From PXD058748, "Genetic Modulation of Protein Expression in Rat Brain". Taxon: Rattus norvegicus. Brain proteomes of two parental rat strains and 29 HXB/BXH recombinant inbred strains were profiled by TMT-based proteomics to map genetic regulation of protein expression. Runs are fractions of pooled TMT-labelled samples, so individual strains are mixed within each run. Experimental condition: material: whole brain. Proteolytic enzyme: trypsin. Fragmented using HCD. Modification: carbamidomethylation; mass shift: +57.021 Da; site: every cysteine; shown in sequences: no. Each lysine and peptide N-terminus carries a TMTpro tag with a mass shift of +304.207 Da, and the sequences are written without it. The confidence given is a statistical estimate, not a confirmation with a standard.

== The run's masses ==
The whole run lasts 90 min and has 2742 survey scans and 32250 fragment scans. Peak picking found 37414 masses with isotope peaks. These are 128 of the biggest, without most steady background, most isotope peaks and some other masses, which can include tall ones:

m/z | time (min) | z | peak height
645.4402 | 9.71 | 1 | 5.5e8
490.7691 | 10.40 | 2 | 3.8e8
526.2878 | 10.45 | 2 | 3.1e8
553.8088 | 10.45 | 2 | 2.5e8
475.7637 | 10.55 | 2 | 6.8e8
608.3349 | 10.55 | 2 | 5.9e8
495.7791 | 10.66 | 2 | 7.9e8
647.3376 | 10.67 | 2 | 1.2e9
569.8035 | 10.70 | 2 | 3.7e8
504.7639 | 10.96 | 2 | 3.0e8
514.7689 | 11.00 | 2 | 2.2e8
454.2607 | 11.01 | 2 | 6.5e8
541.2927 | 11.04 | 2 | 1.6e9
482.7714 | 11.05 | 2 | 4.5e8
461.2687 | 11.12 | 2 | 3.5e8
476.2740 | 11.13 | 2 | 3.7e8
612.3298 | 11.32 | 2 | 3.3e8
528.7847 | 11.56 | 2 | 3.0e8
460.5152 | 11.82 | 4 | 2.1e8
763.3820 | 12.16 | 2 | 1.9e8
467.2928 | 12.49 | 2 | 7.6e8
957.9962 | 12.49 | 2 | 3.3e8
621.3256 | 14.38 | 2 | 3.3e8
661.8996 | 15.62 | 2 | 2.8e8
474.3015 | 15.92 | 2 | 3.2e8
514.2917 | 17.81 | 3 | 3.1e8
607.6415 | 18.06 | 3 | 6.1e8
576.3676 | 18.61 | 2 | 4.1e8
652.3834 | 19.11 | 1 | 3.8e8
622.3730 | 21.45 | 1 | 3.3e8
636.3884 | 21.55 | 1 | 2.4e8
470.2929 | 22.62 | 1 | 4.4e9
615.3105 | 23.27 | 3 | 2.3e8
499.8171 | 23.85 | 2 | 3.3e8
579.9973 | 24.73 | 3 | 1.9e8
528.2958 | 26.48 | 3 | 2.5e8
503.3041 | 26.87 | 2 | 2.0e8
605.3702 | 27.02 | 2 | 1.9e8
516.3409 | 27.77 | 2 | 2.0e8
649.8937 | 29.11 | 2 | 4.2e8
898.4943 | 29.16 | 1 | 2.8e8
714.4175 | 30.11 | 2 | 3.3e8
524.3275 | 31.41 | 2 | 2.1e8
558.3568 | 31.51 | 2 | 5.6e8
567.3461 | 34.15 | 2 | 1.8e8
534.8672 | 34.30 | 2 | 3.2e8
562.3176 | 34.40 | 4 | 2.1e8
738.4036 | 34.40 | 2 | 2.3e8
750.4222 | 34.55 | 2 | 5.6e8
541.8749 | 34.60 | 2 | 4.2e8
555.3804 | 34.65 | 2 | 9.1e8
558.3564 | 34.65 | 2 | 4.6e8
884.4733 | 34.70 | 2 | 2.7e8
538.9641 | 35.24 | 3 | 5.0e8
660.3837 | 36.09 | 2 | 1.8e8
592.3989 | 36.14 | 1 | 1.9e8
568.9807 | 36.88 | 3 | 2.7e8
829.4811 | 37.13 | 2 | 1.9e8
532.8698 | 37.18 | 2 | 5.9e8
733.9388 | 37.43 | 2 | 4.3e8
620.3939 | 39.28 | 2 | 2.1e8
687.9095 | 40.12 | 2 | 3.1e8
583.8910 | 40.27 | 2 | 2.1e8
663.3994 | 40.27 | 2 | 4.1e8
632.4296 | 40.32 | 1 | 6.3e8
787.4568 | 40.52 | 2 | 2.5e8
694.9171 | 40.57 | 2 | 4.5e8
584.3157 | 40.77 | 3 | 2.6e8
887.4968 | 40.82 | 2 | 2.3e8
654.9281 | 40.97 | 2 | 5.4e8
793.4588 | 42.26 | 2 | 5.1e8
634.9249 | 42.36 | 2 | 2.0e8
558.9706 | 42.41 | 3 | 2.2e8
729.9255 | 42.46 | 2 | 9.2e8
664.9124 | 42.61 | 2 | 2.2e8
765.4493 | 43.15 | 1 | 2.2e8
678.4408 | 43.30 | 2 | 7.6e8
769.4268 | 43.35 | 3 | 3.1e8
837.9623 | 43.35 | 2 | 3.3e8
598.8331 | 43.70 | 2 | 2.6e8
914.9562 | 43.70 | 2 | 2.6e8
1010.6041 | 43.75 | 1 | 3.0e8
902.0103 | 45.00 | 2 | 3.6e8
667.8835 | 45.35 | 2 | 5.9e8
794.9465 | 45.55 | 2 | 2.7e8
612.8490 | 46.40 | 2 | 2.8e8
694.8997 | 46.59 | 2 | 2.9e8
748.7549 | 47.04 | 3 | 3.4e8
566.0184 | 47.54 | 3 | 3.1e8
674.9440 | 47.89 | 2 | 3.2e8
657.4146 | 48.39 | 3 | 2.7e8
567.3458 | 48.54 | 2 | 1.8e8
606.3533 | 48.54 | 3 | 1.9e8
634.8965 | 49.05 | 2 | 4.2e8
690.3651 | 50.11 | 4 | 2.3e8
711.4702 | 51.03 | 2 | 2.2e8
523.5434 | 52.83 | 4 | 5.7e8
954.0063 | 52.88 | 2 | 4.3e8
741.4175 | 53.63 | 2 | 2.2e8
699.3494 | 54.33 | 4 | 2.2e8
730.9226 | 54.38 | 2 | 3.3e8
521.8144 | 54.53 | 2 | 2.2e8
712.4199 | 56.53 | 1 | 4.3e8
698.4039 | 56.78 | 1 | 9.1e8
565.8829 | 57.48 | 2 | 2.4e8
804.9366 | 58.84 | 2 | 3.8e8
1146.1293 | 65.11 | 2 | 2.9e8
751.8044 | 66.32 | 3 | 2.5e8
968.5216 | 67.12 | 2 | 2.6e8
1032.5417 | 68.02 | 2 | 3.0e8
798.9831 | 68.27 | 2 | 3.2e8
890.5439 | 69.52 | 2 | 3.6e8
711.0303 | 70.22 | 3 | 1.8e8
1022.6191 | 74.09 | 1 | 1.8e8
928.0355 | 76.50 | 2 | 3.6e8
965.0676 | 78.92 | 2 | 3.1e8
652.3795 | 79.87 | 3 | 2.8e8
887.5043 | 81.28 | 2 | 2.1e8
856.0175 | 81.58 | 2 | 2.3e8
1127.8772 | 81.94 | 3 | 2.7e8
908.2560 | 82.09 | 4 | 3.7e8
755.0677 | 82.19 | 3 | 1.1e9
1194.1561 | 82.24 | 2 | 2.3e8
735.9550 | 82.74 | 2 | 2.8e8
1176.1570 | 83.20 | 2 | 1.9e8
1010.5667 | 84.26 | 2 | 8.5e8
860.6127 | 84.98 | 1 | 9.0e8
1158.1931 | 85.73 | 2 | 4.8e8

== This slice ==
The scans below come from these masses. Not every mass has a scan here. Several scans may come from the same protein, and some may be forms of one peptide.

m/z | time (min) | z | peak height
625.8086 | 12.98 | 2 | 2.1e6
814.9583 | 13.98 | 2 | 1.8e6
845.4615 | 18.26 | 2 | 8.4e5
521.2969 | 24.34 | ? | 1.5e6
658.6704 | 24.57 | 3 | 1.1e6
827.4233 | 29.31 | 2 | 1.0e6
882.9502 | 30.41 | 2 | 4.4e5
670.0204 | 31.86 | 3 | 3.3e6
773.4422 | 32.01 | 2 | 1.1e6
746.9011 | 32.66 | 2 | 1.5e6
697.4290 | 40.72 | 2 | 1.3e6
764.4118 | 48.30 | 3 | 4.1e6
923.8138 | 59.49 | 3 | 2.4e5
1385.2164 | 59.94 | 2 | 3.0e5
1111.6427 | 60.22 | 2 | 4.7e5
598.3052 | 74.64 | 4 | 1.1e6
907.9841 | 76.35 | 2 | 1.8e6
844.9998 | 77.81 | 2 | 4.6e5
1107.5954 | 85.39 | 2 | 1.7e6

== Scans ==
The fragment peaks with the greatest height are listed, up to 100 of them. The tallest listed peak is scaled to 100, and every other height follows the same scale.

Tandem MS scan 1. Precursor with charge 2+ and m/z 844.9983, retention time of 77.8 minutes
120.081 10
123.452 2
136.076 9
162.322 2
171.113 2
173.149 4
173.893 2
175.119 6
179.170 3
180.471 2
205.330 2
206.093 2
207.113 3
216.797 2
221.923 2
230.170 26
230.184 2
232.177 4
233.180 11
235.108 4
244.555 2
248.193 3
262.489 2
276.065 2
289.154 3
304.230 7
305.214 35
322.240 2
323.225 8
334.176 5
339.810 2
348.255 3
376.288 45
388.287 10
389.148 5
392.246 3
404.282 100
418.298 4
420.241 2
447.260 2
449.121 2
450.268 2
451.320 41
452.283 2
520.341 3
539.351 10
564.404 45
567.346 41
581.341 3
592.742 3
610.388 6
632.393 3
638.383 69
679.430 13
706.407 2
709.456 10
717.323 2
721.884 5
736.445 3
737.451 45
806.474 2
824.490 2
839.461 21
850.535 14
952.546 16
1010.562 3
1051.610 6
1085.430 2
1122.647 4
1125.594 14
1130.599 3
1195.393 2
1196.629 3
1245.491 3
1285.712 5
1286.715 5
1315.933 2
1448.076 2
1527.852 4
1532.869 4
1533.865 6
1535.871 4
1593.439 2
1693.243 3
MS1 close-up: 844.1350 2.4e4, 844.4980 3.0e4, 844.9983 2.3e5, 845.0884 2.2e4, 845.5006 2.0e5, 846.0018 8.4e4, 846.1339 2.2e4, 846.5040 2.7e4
Best candidate: VYAVICDLK, 0.99
Source protein: E3 ubiquitin-protein ligase (Ubr1, D5MTG9)
Fragment matches: 136.08: imm(Y); 171.11: AV internal; 207.11: YA-CO internal; 235.11: YA internal; 276.07: CD internal; 305.21: whole tag; 334.18: YAV internal; 376.29: a1; 389.15: ICD internal; 404.28: b1; 447.26: YAVI internal; 451.32: y1; 539.35: a2; 564.40: y2; 567.35: b2; 610.39: a3; 638.38: b3; 679.43: y3; 709.46: a4; 737.45: b4; 839.46: y4; 850.54: b5; 952.55: y5; 1010.56: b6; 1051.61: y6; 1122.65: y7; 1125.59: b7; 1285.71: y8; 1286.72: y8 isotope

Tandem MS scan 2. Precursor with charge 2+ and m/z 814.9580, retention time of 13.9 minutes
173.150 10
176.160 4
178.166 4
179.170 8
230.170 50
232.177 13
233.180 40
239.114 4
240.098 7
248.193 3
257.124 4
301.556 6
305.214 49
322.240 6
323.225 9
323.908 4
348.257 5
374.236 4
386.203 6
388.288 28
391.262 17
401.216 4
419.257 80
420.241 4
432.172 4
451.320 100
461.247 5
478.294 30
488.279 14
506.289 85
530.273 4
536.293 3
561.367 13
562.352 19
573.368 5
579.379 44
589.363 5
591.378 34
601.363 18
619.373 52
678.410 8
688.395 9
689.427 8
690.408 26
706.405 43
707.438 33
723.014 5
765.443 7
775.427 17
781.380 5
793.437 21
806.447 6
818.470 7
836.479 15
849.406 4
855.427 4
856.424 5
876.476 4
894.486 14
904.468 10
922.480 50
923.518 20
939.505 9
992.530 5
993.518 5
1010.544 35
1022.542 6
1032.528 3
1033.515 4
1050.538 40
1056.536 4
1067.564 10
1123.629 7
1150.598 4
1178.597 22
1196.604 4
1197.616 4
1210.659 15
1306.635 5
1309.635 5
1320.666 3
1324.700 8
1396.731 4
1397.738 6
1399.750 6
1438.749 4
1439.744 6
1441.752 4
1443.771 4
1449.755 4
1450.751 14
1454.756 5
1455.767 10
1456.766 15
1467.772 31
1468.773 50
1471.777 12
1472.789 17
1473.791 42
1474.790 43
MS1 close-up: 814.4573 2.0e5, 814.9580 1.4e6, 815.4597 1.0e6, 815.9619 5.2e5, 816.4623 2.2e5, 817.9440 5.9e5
Best candidate: NSLSSEQQK, 0.99
Source protein: Lysophospholipid acyltransferase 5 (Lpcat3, Q5FVN0)
Fragment matches: 257.12: QQ internal; 305.21: whole tag; 391.26: a1; 419.26: b1; 432.17: SSEQ internal; 451.32: y1; 478.29: a2; 488.28: b2-H2O; 506.29: b2; 561.37: y2-H2O; 562.35: y2-NH3; 579.38: y2; 591.38: a3; 601.36: b3-H2O; 619.37: b3; 678.41: a4; 688.40: b4-H2O; 689.43: y3-H2O; 690.41: y3-NH3; 706.41: b4; 707.44: y3; 765.44: a5; 775.43: b5-H2O; 793.44: b5; 806.45: prec-NH3++; 818.47: y4-H2O; 836.48: y4; 894.49: a6; 904.47: b6-H2O; 922.48: b6; 923.52: y5; 992.53: y6-H2O; 993.52: y6-NH3; 1010.54: y6; 1022.54: a7; 1032.53: b7-H2O; 1033.52: b7-NH3; 1050.54: b7; 1123.63: y7; 1150.60: a8; 1178.60: b8; 1210.66: y8

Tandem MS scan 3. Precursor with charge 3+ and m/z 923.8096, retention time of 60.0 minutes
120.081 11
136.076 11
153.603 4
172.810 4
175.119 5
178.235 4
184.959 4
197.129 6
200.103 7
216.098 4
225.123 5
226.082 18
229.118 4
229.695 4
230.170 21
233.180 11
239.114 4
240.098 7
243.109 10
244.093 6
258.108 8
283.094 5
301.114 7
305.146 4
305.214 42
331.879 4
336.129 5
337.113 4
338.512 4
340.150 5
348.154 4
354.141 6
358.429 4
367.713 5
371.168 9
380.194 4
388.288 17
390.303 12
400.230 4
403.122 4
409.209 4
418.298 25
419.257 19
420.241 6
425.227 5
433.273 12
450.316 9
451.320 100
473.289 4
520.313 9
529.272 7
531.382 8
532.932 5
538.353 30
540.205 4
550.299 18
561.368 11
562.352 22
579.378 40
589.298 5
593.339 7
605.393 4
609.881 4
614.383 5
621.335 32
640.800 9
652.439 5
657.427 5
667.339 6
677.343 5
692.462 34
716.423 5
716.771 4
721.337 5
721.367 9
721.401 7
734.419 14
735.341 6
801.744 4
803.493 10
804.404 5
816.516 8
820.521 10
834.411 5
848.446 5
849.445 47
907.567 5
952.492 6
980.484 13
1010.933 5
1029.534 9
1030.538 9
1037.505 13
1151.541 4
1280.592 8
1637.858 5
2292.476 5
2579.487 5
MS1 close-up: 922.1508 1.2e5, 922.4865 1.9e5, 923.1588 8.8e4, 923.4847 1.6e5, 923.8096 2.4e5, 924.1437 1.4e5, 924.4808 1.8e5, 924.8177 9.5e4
Best candidate: NMALDMGNEIDAQNQQIQK, 0.99
Source protein: Synaptosomal-associated protein 23 (Snap23, O70377)
Fragment matches: 200.10: AQ internal; 216.10: NE-CO internal; 226.08: NE-H2O internal; 229.12: LD internal; 243.11: QN internal; 244.09: NE internal; 301.11: GNE internal; 305.21: whole tag; 371.17: QNQ internal; 419.26: b1; 451.32: y1; 550.30: b2; 561.37: y2-H2O; 562.35: y2-NH3; 579.38: y2; 593.34: a3; 621.34: b3; 692.46: y3; 734.42: b4; 803.49: y4-NH3; 820.52: y4; 849.45: b5; 952.49: a6; 980.48: b6; 1037.51: b7; 1151.54: b8; 1280.59: b9

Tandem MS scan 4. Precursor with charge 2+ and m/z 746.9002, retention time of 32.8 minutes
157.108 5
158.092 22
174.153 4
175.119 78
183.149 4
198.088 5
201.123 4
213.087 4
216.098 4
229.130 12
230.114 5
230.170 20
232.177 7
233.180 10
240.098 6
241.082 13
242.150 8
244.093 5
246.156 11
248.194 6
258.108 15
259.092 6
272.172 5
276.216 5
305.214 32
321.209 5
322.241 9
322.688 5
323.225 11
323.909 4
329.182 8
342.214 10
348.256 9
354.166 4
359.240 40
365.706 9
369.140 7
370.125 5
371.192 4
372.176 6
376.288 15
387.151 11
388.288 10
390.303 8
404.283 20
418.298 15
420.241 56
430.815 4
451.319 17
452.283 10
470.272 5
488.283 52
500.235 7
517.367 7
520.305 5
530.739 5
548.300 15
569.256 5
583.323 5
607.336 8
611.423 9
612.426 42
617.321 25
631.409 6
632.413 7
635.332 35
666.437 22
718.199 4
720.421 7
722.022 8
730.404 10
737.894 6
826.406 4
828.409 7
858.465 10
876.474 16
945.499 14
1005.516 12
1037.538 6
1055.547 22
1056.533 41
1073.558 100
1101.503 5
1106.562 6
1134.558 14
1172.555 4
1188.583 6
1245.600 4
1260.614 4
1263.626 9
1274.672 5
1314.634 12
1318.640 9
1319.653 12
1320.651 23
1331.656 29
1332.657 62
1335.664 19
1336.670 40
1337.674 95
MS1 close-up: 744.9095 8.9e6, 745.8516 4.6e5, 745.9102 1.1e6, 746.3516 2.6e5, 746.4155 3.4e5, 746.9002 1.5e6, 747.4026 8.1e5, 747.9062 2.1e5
Best candidate: DQSLQEELAR, 0.99
Source protein: Actinin alpha 2 (Actn2, A0A8I6ARF4)
Fragment matches: 157.11: y1-H2O; 158.09: y1-NH3; 175.12: y1; 198.09: QS-H2O internal; 201.12: SL internal; 216.10: QS internal; 229.13: y2-NH3; 230.11: QE-CO internal; 240.10: QE-H2O internal; 241.08: EE-H2O internal; 242.15: LQ internal; 246.16: y2; 258.11: QE internal; 259.09: EE internal; 305.21: whole tag; 329.18: QSL internal; 342.21: y3-NH3; 354.17: EEL-H2O internal; 359.24: y3; 369.14: QEE-H2O internal; 371.19: LQE internal; 372.18: EEL internal; 387.15: QEE internal; 420.24: b1; 470.27: y4-H2O; 488.28: y4; 500.24: LQEE internal; 520.31: a2; 548.30: b2; 607.34: a3; 617.32: y5; 635.33: b3; 730.40: b4-H2O; 737.89: prec-H2O++; 858.47: y7; 876.47: b5; 945.50: y8; 1005.52: b6; 1055.55: y9-H2O; 1056.53: y9-NH3; 1073.56: y9; 1106.56: a7; 1134.56: b7

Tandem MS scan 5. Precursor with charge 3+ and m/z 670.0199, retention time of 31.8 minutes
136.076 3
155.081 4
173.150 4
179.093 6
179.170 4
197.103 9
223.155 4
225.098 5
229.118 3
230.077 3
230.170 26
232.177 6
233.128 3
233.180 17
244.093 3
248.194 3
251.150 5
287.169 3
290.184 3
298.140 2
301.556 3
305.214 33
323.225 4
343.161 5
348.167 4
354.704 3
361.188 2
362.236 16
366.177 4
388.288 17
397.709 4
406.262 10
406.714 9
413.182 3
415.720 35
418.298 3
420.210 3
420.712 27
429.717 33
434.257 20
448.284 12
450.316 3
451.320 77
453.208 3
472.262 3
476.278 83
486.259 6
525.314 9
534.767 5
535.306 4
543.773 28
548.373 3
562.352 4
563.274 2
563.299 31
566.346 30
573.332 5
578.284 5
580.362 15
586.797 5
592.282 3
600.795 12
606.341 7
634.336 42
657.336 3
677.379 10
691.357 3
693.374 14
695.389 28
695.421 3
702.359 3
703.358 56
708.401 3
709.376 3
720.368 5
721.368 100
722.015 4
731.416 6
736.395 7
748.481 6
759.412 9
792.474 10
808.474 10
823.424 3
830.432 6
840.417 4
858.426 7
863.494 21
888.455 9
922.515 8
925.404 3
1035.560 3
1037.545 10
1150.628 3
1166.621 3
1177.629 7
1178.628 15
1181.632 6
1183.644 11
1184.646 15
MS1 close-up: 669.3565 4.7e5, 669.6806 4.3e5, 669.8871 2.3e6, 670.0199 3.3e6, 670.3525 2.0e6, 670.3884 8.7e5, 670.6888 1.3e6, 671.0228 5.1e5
Best candidate: EEASHLDNLEDK, 0.99
Source protein: Huntingtin-associated protein 1 (Hap1, P54256)
Fragment matches: 197.10: SH-CO internal; 223.16: HL-CO internal; 225.10: SH internal; 229.12: LD internal; 230.08: DN internal; 251.15: HL internal; 305.21: whole tag; 343.16: LDN internal; 366.18: HLD internal; 406.26: a1; 420.71: b5-H2O++; 429.72: b5++; 434.26: b1; 451.32: y1; 453.21: SHLD internal; 486.26: b6++; 534.77: b7-H2O++; 535.31: a2; 543.77: b7++; 563.30: b2; 566.35: y2; 592.28: b8-NH3++; 600.80: b8++; 606.34: a3; 634.34: b3; 657.34: b9++; 677.38: y3-H2O; 693.37: a4; 695.39: y3; 703.36: b4-H2O; 721.37: b4; 808.47: y4; 830.43: a5; 840.42: b5-H2O; 858.43: b5; 922.52: y5; 1037.55: y6; 1150.63: y7

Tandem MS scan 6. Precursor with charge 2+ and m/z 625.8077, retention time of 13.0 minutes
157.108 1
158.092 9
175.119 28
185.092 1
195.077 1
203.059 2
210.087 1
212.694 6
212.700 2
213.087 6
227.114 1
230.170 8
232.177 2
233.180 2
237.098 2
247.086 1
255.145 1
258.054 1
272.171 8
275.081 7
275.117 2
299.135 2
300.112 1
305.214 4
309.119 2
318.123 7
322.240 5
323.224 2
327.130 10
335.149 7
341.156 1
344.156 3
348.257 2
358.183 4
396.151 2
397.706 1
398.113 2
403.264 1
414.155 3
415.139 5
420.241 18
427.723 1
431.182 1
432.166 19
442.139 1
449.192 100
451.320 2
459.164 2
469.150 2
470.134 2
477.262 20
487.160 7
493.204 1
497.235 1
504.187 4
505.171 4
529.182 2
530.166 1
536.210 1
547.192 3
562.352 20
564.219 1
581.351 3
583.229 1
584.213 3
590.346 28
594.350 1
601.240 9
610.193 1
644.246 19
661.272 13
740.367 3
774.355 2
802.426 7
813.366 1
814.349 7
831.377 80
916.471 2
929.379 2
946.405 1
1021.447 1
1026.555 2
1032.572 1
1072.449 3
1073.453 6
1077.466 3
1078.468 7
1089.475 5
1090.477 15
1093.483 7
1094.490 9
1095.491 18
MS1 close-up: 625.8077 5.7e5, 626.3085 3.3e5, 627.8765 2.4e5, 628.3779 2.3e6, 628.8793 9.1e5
Best candidate: DGLPDNCR, 0.99
Source protein: Trafficking protein particle complex subunit 8 (Trappc8, F1M9W9)
Fragment matches: 157.11: y1-H2O; 158.09: y1-NH3; 175.12: y1; 185.09: PD-CO internal; 213.09: PD internal; 247.09: NC-CO internal; 275.08: NC internal; 305.21: whole tag; 318.12: y2-NH3; 327.13: PDN internal; 335.15: y2; 420.24: b1; 431.18: y3-H2O; 432.17: y3-NH3; 449.19: y3; 477.26: b2; 487.16: PDNC internal; 547.19: y4-NH3; 562.35: a3; 564.22: y4; 590.35: b3; 644.25: y5-NH3; 661.27: y5; 774.36: y6; 802.43: b5; 813.37: y7-H2O; 814.35: y7-NH3; 831.38: y7; 916.47: b6

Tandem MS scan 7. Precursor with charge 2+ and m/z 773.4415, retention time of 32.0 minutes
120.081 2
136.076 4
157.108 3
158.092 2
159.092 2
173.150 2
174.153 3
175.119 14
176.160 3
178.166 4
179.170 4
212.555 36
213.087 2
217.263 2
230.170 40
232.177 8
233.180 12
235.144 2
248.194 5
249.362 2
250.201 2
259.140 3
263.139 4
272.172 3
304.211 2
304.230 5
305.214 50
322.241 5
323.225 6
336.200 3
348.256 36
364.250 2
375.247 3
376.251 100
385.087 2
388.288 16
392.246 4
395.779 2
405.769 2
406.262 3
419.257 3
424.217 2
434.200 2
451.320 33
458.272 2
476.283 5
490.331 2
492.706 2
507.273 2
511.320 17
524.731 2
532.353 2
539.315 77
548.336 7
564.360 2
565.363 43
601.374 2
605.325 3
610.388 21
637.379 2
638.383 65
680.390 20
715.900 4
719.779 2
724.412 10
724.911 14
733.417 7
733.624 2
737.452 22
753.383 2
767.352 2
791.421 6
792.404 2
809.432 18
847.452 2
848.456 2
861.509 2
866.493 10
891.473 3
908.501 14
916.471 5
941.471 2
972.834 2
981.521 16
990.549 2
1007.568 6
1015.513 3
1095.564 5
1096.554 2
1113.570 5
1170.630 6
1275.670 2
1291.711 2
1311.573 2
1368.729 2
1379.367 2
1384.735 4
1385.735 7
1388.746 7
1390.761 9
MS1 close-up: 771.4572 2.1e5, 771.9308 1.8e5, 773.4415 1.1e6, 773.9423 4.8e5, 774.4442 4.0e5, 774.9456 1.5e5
Best candidate: AYVVEDNK, 0.99
Source protein: Trafficking protein particle complex subunit 8 (Trappc8, F1M9W9)
Fragment matches: 136.08: imm(Y); 235.14: YV-CO internal; 263.14: YV internal; 305.21: whole tag; 348.26: a1; 376.25: b1; 451.32: y1; 511.32: a2; 539.32: b2; 548.34: y2-NH3; 565.36: y2; 610.39: a3; 638.38: b3; 680.39: y3; 737.45: b4; 791.42: y4-H2O; 792.40: y4-NH3; 809.43: y4; 866.49: b5; 891.47: y5-NH3; 908.50: y5; 981.52: b6; 990.55: y6-NH3; 1007.57: y6; 1095.56: b7; 1170.63: y7

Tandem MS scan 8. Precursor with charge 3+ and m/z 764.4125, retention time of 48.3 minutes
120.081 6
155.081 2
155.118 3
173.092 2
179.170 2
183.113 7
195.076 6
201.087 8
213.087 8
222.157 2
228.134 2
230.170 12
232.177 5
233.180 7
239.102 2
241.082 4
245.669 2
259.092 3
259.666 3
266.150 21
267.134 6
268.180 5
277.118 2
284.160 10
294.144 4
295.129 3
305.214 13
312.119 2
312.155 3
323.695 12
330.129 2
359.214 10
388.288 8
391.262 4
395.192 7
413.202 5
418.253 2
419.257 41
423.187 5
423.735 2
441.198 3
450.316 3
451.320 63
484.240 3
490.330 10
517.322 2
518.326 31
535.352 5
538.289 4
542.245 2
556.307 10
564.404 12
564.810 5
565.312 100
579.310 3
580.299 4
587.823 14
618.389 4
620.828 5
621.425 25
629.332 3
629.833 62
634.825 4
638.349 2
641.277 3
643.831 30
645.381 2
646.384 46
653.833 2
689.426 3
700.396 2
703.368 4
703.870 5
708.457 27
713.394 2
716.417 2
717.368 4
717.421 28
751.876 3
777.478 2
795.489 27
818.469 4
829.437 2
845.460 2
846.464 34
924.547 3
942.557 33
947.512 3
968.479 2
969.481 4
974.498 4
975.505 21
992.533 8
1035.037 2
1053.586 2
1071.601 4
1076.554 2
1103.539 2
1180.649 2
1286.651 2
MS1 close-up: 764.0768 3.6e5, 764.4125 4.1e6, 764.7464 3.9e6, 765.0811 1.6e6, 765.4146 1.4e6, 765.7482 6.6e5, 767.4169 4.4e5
Best candidate: NVACSYLDINESGLK, 0.55
Source protein: Spermatogenesis-associated protein 32 (Spata32, Q66H17), if the peptide is right
Fragment matches: 305.21: whole tag; 391.26: a1; 419.26: b1; 451.32: y1; 490.33: a2; 518.33: b2; 564.40: y2; 621.43: y3; 708.46: y4

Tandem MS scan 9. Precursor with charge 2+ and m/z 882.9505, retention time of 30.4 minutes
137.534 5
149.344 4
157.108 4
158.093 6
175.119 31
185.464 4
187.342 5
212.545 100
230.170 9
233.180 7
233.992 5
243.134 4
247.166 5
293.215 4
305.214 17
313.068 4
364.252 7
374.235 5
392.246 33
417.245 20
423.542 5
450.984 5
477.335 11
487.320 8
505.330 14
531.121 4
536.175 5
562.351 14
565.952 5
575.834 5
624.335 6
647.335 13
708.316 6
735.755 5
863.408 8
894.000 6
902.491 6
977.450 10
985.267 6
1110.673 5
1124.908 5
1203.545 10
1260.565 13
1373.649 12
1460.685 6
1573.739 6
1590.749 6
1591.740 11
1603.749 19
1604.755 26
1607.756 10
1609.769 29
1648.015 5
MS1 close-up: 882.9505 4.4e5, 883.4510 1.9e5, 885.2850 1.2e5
Best candidate: SLGPENSETELER, 0.99
Source protein: Shootin-1 (Shtn1, A0MZ67)
Fragment matches: 157.11: y1-H2O; 158.09: y1-NH3; 175.12: y1; 305.21: whole tag; 364.25: a1; 392.25: b1; 417.25: y3; 477.34: a2; 487.32: b2-H2O; 505.33: b2; 562.35: b3; 647.34: y5; 863.41: y7; 902.49: b6; 977.45: y8; 1203.55: y10; 1260.57: y11; 1373.65: y12; 1573.74: b12-NH3

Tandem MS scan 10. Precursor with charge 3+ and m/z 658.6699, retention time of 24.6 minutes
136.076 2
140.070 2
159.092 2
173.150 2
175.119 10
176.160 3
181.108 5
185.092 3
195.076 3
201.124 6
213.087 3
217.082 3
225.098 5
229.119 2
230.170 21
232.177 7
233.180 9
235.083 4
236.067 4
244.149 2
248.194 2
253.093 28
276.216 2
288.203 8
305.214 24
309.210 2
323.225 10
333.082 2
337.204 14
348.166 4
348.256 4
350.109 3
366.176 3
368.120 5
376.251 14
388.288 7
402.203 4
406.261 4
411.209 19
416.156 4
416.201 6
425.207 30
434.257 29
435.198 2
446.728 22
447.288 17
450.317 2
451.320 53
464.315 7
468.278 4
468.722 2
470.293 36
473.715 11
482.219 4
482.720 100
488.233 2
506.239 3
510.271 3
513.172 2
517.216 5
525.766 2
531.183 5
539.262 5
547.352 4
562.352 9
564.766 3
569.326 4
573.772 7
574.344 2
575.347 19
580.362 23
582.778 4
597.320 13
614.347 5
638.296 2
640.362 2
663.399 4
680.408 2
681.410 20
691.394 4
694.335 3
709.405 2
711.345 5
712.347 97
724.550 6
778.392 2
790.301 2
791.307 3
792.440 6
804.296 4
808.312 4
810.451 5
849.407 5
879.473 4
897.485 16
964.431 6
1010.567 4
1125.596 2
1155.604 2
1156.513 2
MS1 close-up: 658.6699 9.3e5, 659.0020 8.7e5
Best candidate: EYDHDLSETEK, 0.99
Source protein: Coiled-coil domain containing 85A (Ccdc85a, A0ABK0LS67)
Fragment matches: 136.08: imm(Y); 201.12: LS internal; 217.08: SE internal; 225.10: DH-CO internal; 229.12: DL internal; 253.09: DH internal; 305.21: whole tag; 366.18: HDL internal; 368.12: DHD internal; 406.26: a1; 416.16: YDH internal; 416.20: b4-H2O++; 425.21: b4++; 434.26: b1; 451.32: y1; 473.72: b5-H2O++; 482.72: b5++; 531.18: YDHD internal; 539.26: b6++; 562.35: y2-H2O; 569.33: a2; 573.77: b7-H2O++; 580.36: y2; 582.78: b7++; 597.32: b2; 638.30: b8-H2O++; 663.40: y3-H2O; 681.41: y3; 694.34: b3-H2O; 712.35: b3; 792.44: y4-H2O; 810.45: y4; 849.41: b4; 879.47: y5-H2O; 897.49: y5; 964.43: b5; 1010.57: y6; 1125.60: y7

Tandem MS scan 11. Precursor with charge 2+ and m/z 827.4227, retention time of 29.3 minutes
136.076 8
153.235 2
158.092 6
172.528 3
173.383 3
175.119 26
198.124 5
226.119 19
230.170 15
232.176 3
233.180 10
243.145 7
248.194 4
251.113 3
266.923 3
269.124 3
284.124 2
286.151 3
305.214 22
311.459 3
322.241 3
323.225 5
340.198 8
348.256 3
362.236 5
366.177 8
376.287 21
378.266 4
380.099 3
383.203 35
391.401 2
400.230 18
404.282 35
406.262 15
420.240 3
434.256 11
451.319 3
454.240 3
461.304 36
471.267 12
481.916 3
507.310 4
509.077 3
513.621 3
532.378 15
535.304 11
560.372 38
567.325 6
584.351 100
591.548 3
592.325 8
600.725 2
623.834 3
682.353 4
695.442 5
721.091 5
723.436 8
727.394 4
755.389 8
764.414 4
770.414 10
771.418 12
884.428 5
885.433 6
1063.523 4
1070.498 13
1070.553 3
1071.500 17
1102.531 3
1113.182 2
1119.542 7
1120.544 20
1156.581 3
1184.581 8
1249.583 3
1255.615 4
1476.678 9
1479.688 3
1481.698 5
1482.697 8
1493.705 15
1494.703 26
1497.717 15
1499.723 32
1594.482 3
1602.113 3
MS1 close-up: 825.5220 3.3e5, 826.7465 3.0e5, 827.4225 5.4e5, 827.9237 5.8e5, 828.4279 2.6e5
Best candidate: TEGYEADLAPQR, 0.99
Source protein: Zinc finger protein ZPR1 (Zpr1, A6J476)
Fragment matches: 136.08: imm(Y); 158.09: y1-NH3; 175.12: y1; 286.15: y2-NH3; 305.21: whole tag; 378.27: a1; 383.20: y3-NH3; 400.23: y3; 406.26: b1; 454.24: y4-NH3; 471.27: y4; 507.31: a2; 535.30: b2; 567.33: y5-NH3; 584.35: y5; 592.33: b3; 682.35: y6-NH3; 727.39: a4; 755.39: b4; 770.41: y7; 884.43: b5; 1070.50: b7; 1071.50: b7 isotope; 1119.54: y10

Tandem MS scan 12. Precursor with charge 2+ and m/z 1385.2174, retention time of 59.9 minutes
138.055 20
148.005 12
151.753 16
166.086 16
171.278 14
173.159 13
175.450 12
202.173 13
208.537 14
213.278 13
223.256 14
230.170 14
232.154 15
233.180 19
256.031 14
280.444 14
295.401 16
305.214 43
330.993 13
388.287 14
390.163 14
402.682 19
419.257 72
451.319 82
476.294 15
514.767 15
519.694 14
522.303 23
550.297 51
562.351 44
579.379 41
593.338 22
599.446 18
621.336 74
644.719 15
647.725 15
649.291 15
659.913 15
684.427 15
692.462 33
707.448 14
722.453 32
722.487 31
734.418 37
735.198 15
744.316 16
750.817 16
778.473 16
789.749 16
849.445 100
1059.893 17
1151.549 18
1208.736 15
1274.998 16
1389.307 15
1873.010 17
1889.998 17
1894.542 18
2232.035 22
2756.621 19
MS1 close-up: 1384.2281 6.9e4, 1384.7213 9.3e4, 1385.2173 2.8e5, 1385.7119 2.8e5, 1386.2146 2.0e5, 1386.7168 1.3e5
The same neutral mass as scan 3, at another charge and at about the same time. The peaks in common include that scan's b2, b3, b4, b5, b8, y1, y2 and y3.
Best candidate: NMALDMGNEIDAQNQQIQK, 0.99
Source protein: Synaptosomal-associated protein 23 (Snap23, O70377)
Fragment matches: 305.21: whole tag; 419.26: b1; 451.32: y1; 522.30: a2; 550.30: b2; 562.35: y2-NH3; 579.38: y2; 593.34: a3; 621.34: b3; 692.46: y3; 734.42: b4; 849.45: b5; 1151.55: b8

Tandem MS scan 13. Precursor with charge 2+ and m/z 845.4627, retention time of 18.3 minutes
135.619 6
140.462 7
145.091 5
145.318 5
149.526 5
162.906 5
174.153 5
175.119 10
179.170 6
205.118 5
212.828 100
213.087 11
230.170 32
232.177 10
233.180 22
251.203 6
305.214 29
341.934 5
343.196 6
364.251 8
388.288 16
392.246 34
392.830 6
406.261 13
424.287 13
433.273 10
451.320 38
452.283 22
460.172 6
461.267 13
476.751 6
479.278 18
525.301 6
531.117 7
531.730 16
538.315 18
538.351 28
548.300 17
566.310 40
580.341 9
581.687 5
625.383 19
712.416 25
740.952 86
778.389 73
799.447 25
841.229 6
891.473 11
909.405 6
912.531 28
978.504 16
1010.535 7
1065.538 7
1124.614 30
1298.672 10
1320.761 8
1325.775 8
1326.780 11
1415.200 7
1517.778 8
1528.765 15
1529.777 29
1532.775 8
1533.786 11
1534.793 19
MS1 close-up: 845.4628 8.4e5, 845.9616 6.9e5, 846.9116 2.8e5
Best candidate: SSSPDLSSSSK, 0.99
Source protein: FRY microtubule binding protein (Fry, A0A096MKB4)
Fragment matches: 213.09: PD internal; 305.21: whole tag; 364.25: a1; 392.25: b1; 451.32: y1; 461.27: b2-H2O; 479.28: b2; 538.32: a3; 538.35: y2; 548.30: b3-H2O; 566.31: b3; 625.38: y3; 712.42: y4; 778.39: b5; 799.45: y5; 891.47: b6; 912.53: y6; 978.50: b7; 1010.54: y7-NH3; 1065.54: b8; 1124.61: y8; 1298.67: y10

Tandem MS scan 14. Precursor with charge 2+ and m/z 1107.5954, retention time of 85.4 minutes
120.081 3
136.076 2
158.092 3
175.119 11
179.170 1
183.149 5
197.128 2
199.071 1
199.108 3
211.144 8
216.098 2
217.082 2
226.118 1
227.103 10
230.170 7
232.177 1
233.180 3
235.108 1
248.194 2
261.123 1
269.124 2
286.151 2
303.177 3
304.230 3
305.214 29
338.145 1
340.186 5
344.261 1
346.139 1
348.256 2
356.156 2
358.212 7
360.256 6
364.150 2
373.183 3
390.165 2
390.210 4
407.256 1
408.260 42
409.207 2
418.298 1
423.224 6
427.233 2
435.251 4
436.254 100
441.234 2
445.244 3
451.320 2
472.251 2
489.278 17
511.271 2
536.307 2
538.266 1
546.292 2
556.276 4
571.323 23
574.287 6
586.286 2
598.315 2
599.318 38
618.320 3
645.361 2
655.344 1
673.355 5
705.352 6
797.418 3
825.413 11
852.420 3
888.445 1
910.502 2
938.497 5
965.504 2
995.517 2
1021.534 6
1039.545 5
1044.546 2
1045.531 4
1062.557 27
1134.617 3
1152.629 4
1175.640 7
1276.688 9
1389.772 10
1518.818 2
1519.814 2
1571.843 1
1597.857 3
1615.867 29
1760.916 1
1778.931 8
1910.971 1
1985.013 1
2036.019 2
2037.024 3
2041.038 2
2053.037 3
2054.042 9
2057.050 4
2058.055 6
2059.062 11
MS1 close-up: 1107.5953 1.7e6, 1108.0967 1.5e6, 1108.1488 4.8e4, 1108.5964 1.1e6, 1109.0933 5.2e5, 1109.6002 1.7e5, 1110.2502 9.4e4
Best candidate: MYPELTLPLFSEVSQR, 0.99
Source protein: FRY microtubule binding protein (Fry, A0A096MKB4)
Fragment matches: 120.08: imm(F); 136.08: imm(Y); 158.09: y1-NH3; 175.12: y1; 183.15: LP-CO internal; 199.07: SE-H2O internal; 199.11: PE-CO internal; 211.14: LP internal; 216.10: SQ internal; 217.08: SE internal; 227.10: PE internal; 235.11: FS internal; 261.12: YP internal; 286.15: y2-NH3; 303.18: y2; 305.21: whole tag; 340.19: PEL internal; 346.14: FSE-H2O internal; 358.21: PLF internal; 364.15: FSE internal; 373.18: y3-NH3; 390.17: YPE internal; 390.21: y3; 408.26: a1; 436.25: b1; 441.23: PELT internal; 445.24: PLFS internal; 472.25: y4-NH3; 489.28: y4; 571.32: a2; 574.29: PLFSE internal; 599.32: b2; 618.32: y5; 673.36: PLFSEV internal; 705.35: y6; 797.42: a4; 825.41: b4; 852.42: y7; 910.50: a5; 938.50: b5; 965.50: y8; 1021.53: b6-H2O; 1039.55: b6; 1044.55: y9-H2O; 1045.53: y9-NH3; 1062.56: y9; 1134.62: b7-H2O; 1152.63: b7; 1175.64: y10; 1276.69: y11; 1389.77: y12; 1518.82: y13; 1519.81: y13 isotope; 1597.86: y14-H2O; 1615.87: y14; 1760.92: y15-H2O; 1778.93: y15

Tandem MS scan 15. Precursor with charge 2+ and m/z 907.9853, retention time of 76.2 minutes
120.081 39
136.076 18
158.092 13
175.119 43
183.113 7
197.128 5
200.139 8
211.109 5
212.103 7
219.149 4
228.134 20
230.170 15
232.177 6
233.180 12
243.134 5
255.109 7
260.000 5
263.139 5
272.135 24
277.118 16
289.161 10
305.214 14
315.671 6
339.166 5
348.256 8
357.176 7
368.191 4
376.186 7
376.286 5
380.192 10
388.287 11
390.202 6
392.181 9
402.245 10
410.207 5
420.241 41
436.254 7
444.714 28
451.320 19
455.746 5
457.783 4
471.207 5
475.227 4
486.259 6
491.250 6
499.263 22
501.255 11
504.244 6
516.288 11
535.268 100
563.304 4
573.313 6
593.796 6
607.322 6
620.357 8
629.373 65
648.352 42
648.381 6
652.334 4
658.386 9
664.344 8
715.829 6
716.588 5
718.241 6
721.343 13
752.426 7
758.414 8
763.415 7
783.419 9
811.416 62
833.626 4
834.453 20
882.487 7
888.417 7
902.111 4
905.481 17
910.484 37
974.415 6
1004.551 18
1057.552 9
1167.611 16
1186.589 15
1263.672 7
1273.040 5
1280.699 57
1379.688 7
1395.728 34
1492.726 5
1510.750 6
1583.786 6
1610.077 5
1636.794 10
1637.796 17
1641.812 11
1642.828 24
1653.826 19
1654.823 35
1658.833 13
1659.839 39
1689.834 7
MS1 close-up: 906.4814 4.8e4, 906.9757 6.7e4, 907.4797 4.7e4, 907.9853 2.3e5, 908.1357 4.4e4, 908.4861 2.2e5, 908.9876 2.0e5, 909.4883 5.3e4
Best candidate: DDIYVFEININR, 0.99
Source protein: Ubiquitin carboxyl-terminal hydrolase 15 (Usp15, Q9R085)
Fragment matches: 120.08: imm(F); 136.08: imm(Y); 158.09: y1-NH3; 175.12: y1; 200.14: IN-CO internal; 228.13: IN internal; 243.13: EI internal; 263.14: YV internal; 272.14: y2-NH3; 277.12: FE internal; 289.16: y2; 305.21: whole tag; 339.17: EIN-H2O internal; 357.18: EIN internal; 376.19: VFE internal; 390.20: FEI internal; 392.18: DIY internal; 402.25: y3; 410.21: YVF internal; 420.24: b1; 491.25: DIYV internal; 499.26: y4-NH3; 504.24: FEIN internal; 516.29: y4; 535.27: b2; 620.36: a3; 629.37: y5; 648.35: b3; 758.41: y6; 783.42: a4; 811.42: b4; 882.49: a5; 905.48: y7; 910.48: b5; 1004.55: y8; 1057.55: b6; 1167.61: y9; 1186.59: b7; 1263.67: y10-NH3; 1280.70: y10; 1395.73: y11

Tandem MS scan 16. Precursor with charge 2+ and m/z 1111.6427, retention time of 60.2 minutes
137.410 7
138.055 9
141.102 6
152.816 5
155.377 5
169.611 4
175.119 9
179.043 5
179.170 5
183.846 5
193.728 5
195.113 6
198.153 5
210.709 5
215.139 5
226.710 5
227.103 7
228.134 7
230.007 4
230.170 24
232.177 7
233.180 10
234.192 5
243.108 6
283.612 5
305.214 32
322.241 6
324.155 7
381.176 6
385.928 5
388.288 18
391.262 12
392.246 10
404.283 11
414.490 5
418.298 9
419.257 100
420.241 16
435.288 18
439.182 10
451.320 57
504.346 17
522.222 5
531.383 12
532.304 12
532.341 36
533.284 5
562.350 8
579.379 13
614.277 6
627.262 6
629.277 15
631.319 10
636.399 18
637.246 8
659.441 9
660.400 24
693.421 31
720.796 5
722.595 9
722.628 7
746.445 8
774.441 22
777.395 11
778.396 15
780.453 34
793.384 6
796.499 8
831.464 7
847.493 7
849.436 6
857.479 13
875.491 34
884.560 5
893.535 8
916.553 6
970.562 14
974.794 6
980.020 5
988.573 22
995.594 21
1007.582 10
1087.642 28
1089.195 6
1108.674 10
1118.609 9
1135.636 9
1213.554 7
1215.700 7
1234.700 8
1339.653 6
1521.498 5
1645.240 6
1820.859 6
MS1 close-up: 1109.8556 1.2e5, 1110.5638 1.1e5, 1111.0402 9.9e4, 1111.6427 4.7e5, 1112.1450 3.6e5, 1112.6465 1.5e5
Best candidate: NIQNTLVQNLSGGQK, 0.99
Source protein: ATP-binding cassette, subfamily A (ABC1), member 8a (Abca8a, D3ZCF8)
Fragment matches: 215.14: TL internal; 228.13: VQ internal; 243.11: QN internal; 305.21: whole tag; 391.26: a1; 419.26: b1; 451.32: y1; 504.35: a2; 532.34: b2; 562.35: y2-NH3; 579.38: y2; 636.40: y3; 660.40: b3; 693.42: y4; 746.45: a4; 774.44: b4; 780.45: y5; 847.49: a5; 857.48: b5-H2O; 875.49: b5; 893.54: y6; 970.56: b6-H2O; 988.57: b6; 1007.58: y7; 1087.64: b7; 1118.61: y8-NH3; 1135.64: y8; 1215.70: b8; 1234.70: y9

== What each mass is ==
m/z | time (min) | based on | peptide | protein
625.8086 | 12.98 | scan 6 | DGLPDNCR | Trappc8
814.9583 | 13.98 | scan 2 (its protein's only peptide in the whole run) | NSLSSEQQK | Lpcat3 (rests on one peptide)
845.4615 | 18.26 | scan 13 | SSSPDLSSSSK | Fry
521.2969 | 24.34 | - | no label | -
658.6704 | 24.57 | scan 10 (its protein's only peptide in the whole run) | EYDHDLSETEK | Ccdc85a (rests on one peptide)
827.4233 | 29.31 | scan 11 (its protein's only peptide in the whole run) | TEGYEADLAPQR | Zpr1 (rests on one peptide)
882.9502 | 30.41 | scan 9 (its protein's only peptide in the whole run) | SLGPENSETELER | Shtn1 (rests on one peptide)
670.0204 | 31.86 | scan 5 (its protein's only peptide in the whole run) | EEASHLDNLEDK | Hap1 (rests on one peptide)
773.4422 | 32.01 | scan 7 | AYVVEDNK | Trappc8
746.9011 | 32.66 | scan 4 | DQSLQEELAR | Actn2
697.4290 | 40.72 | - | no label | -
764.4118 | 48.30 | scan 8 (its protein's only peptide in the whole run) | NVACSYLDINESGLK (uncertain) | Spata32, if the peptide is right (rests on one peptide)
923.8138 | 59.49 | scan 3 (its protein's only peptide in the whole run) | NMALDMGNEIDAQNQQIQK | Snap23 (rests on one peptide)
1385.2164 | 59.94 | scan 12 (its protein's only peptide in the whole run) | NMALDMGNEIDAQNQQIQK | Snap23 (rests on one peptide)
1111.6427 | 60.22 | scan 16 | NIQNTLVQNLSGGQK | Abca8a
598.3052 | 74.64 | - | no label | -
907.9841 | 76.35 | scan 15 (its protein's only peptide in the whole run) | DDIYVFEININR | Usp15 (rests on one peptide)
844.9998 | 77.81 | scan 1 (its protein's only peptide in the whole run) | VYAVICDLK | Ubr1 (rests on one peptide)
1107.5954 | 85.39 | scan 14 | MYPELTLPLFSEVSQR | Fry

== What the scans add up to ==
- Scans 6 and 7: 2 peptides of Trafficking protein particle complex subunit 8 (Trappc8, F1M9W9). These scans cover residues 289-296 and 1251-1258 of its 1440 residues.
- Scans 13 and 14: 2 peptides of FRY microtubule binding protein (Fry, A0A096MKB4). These scans cover residues 1373-1388 and 1982-1992 of its 3056 residues.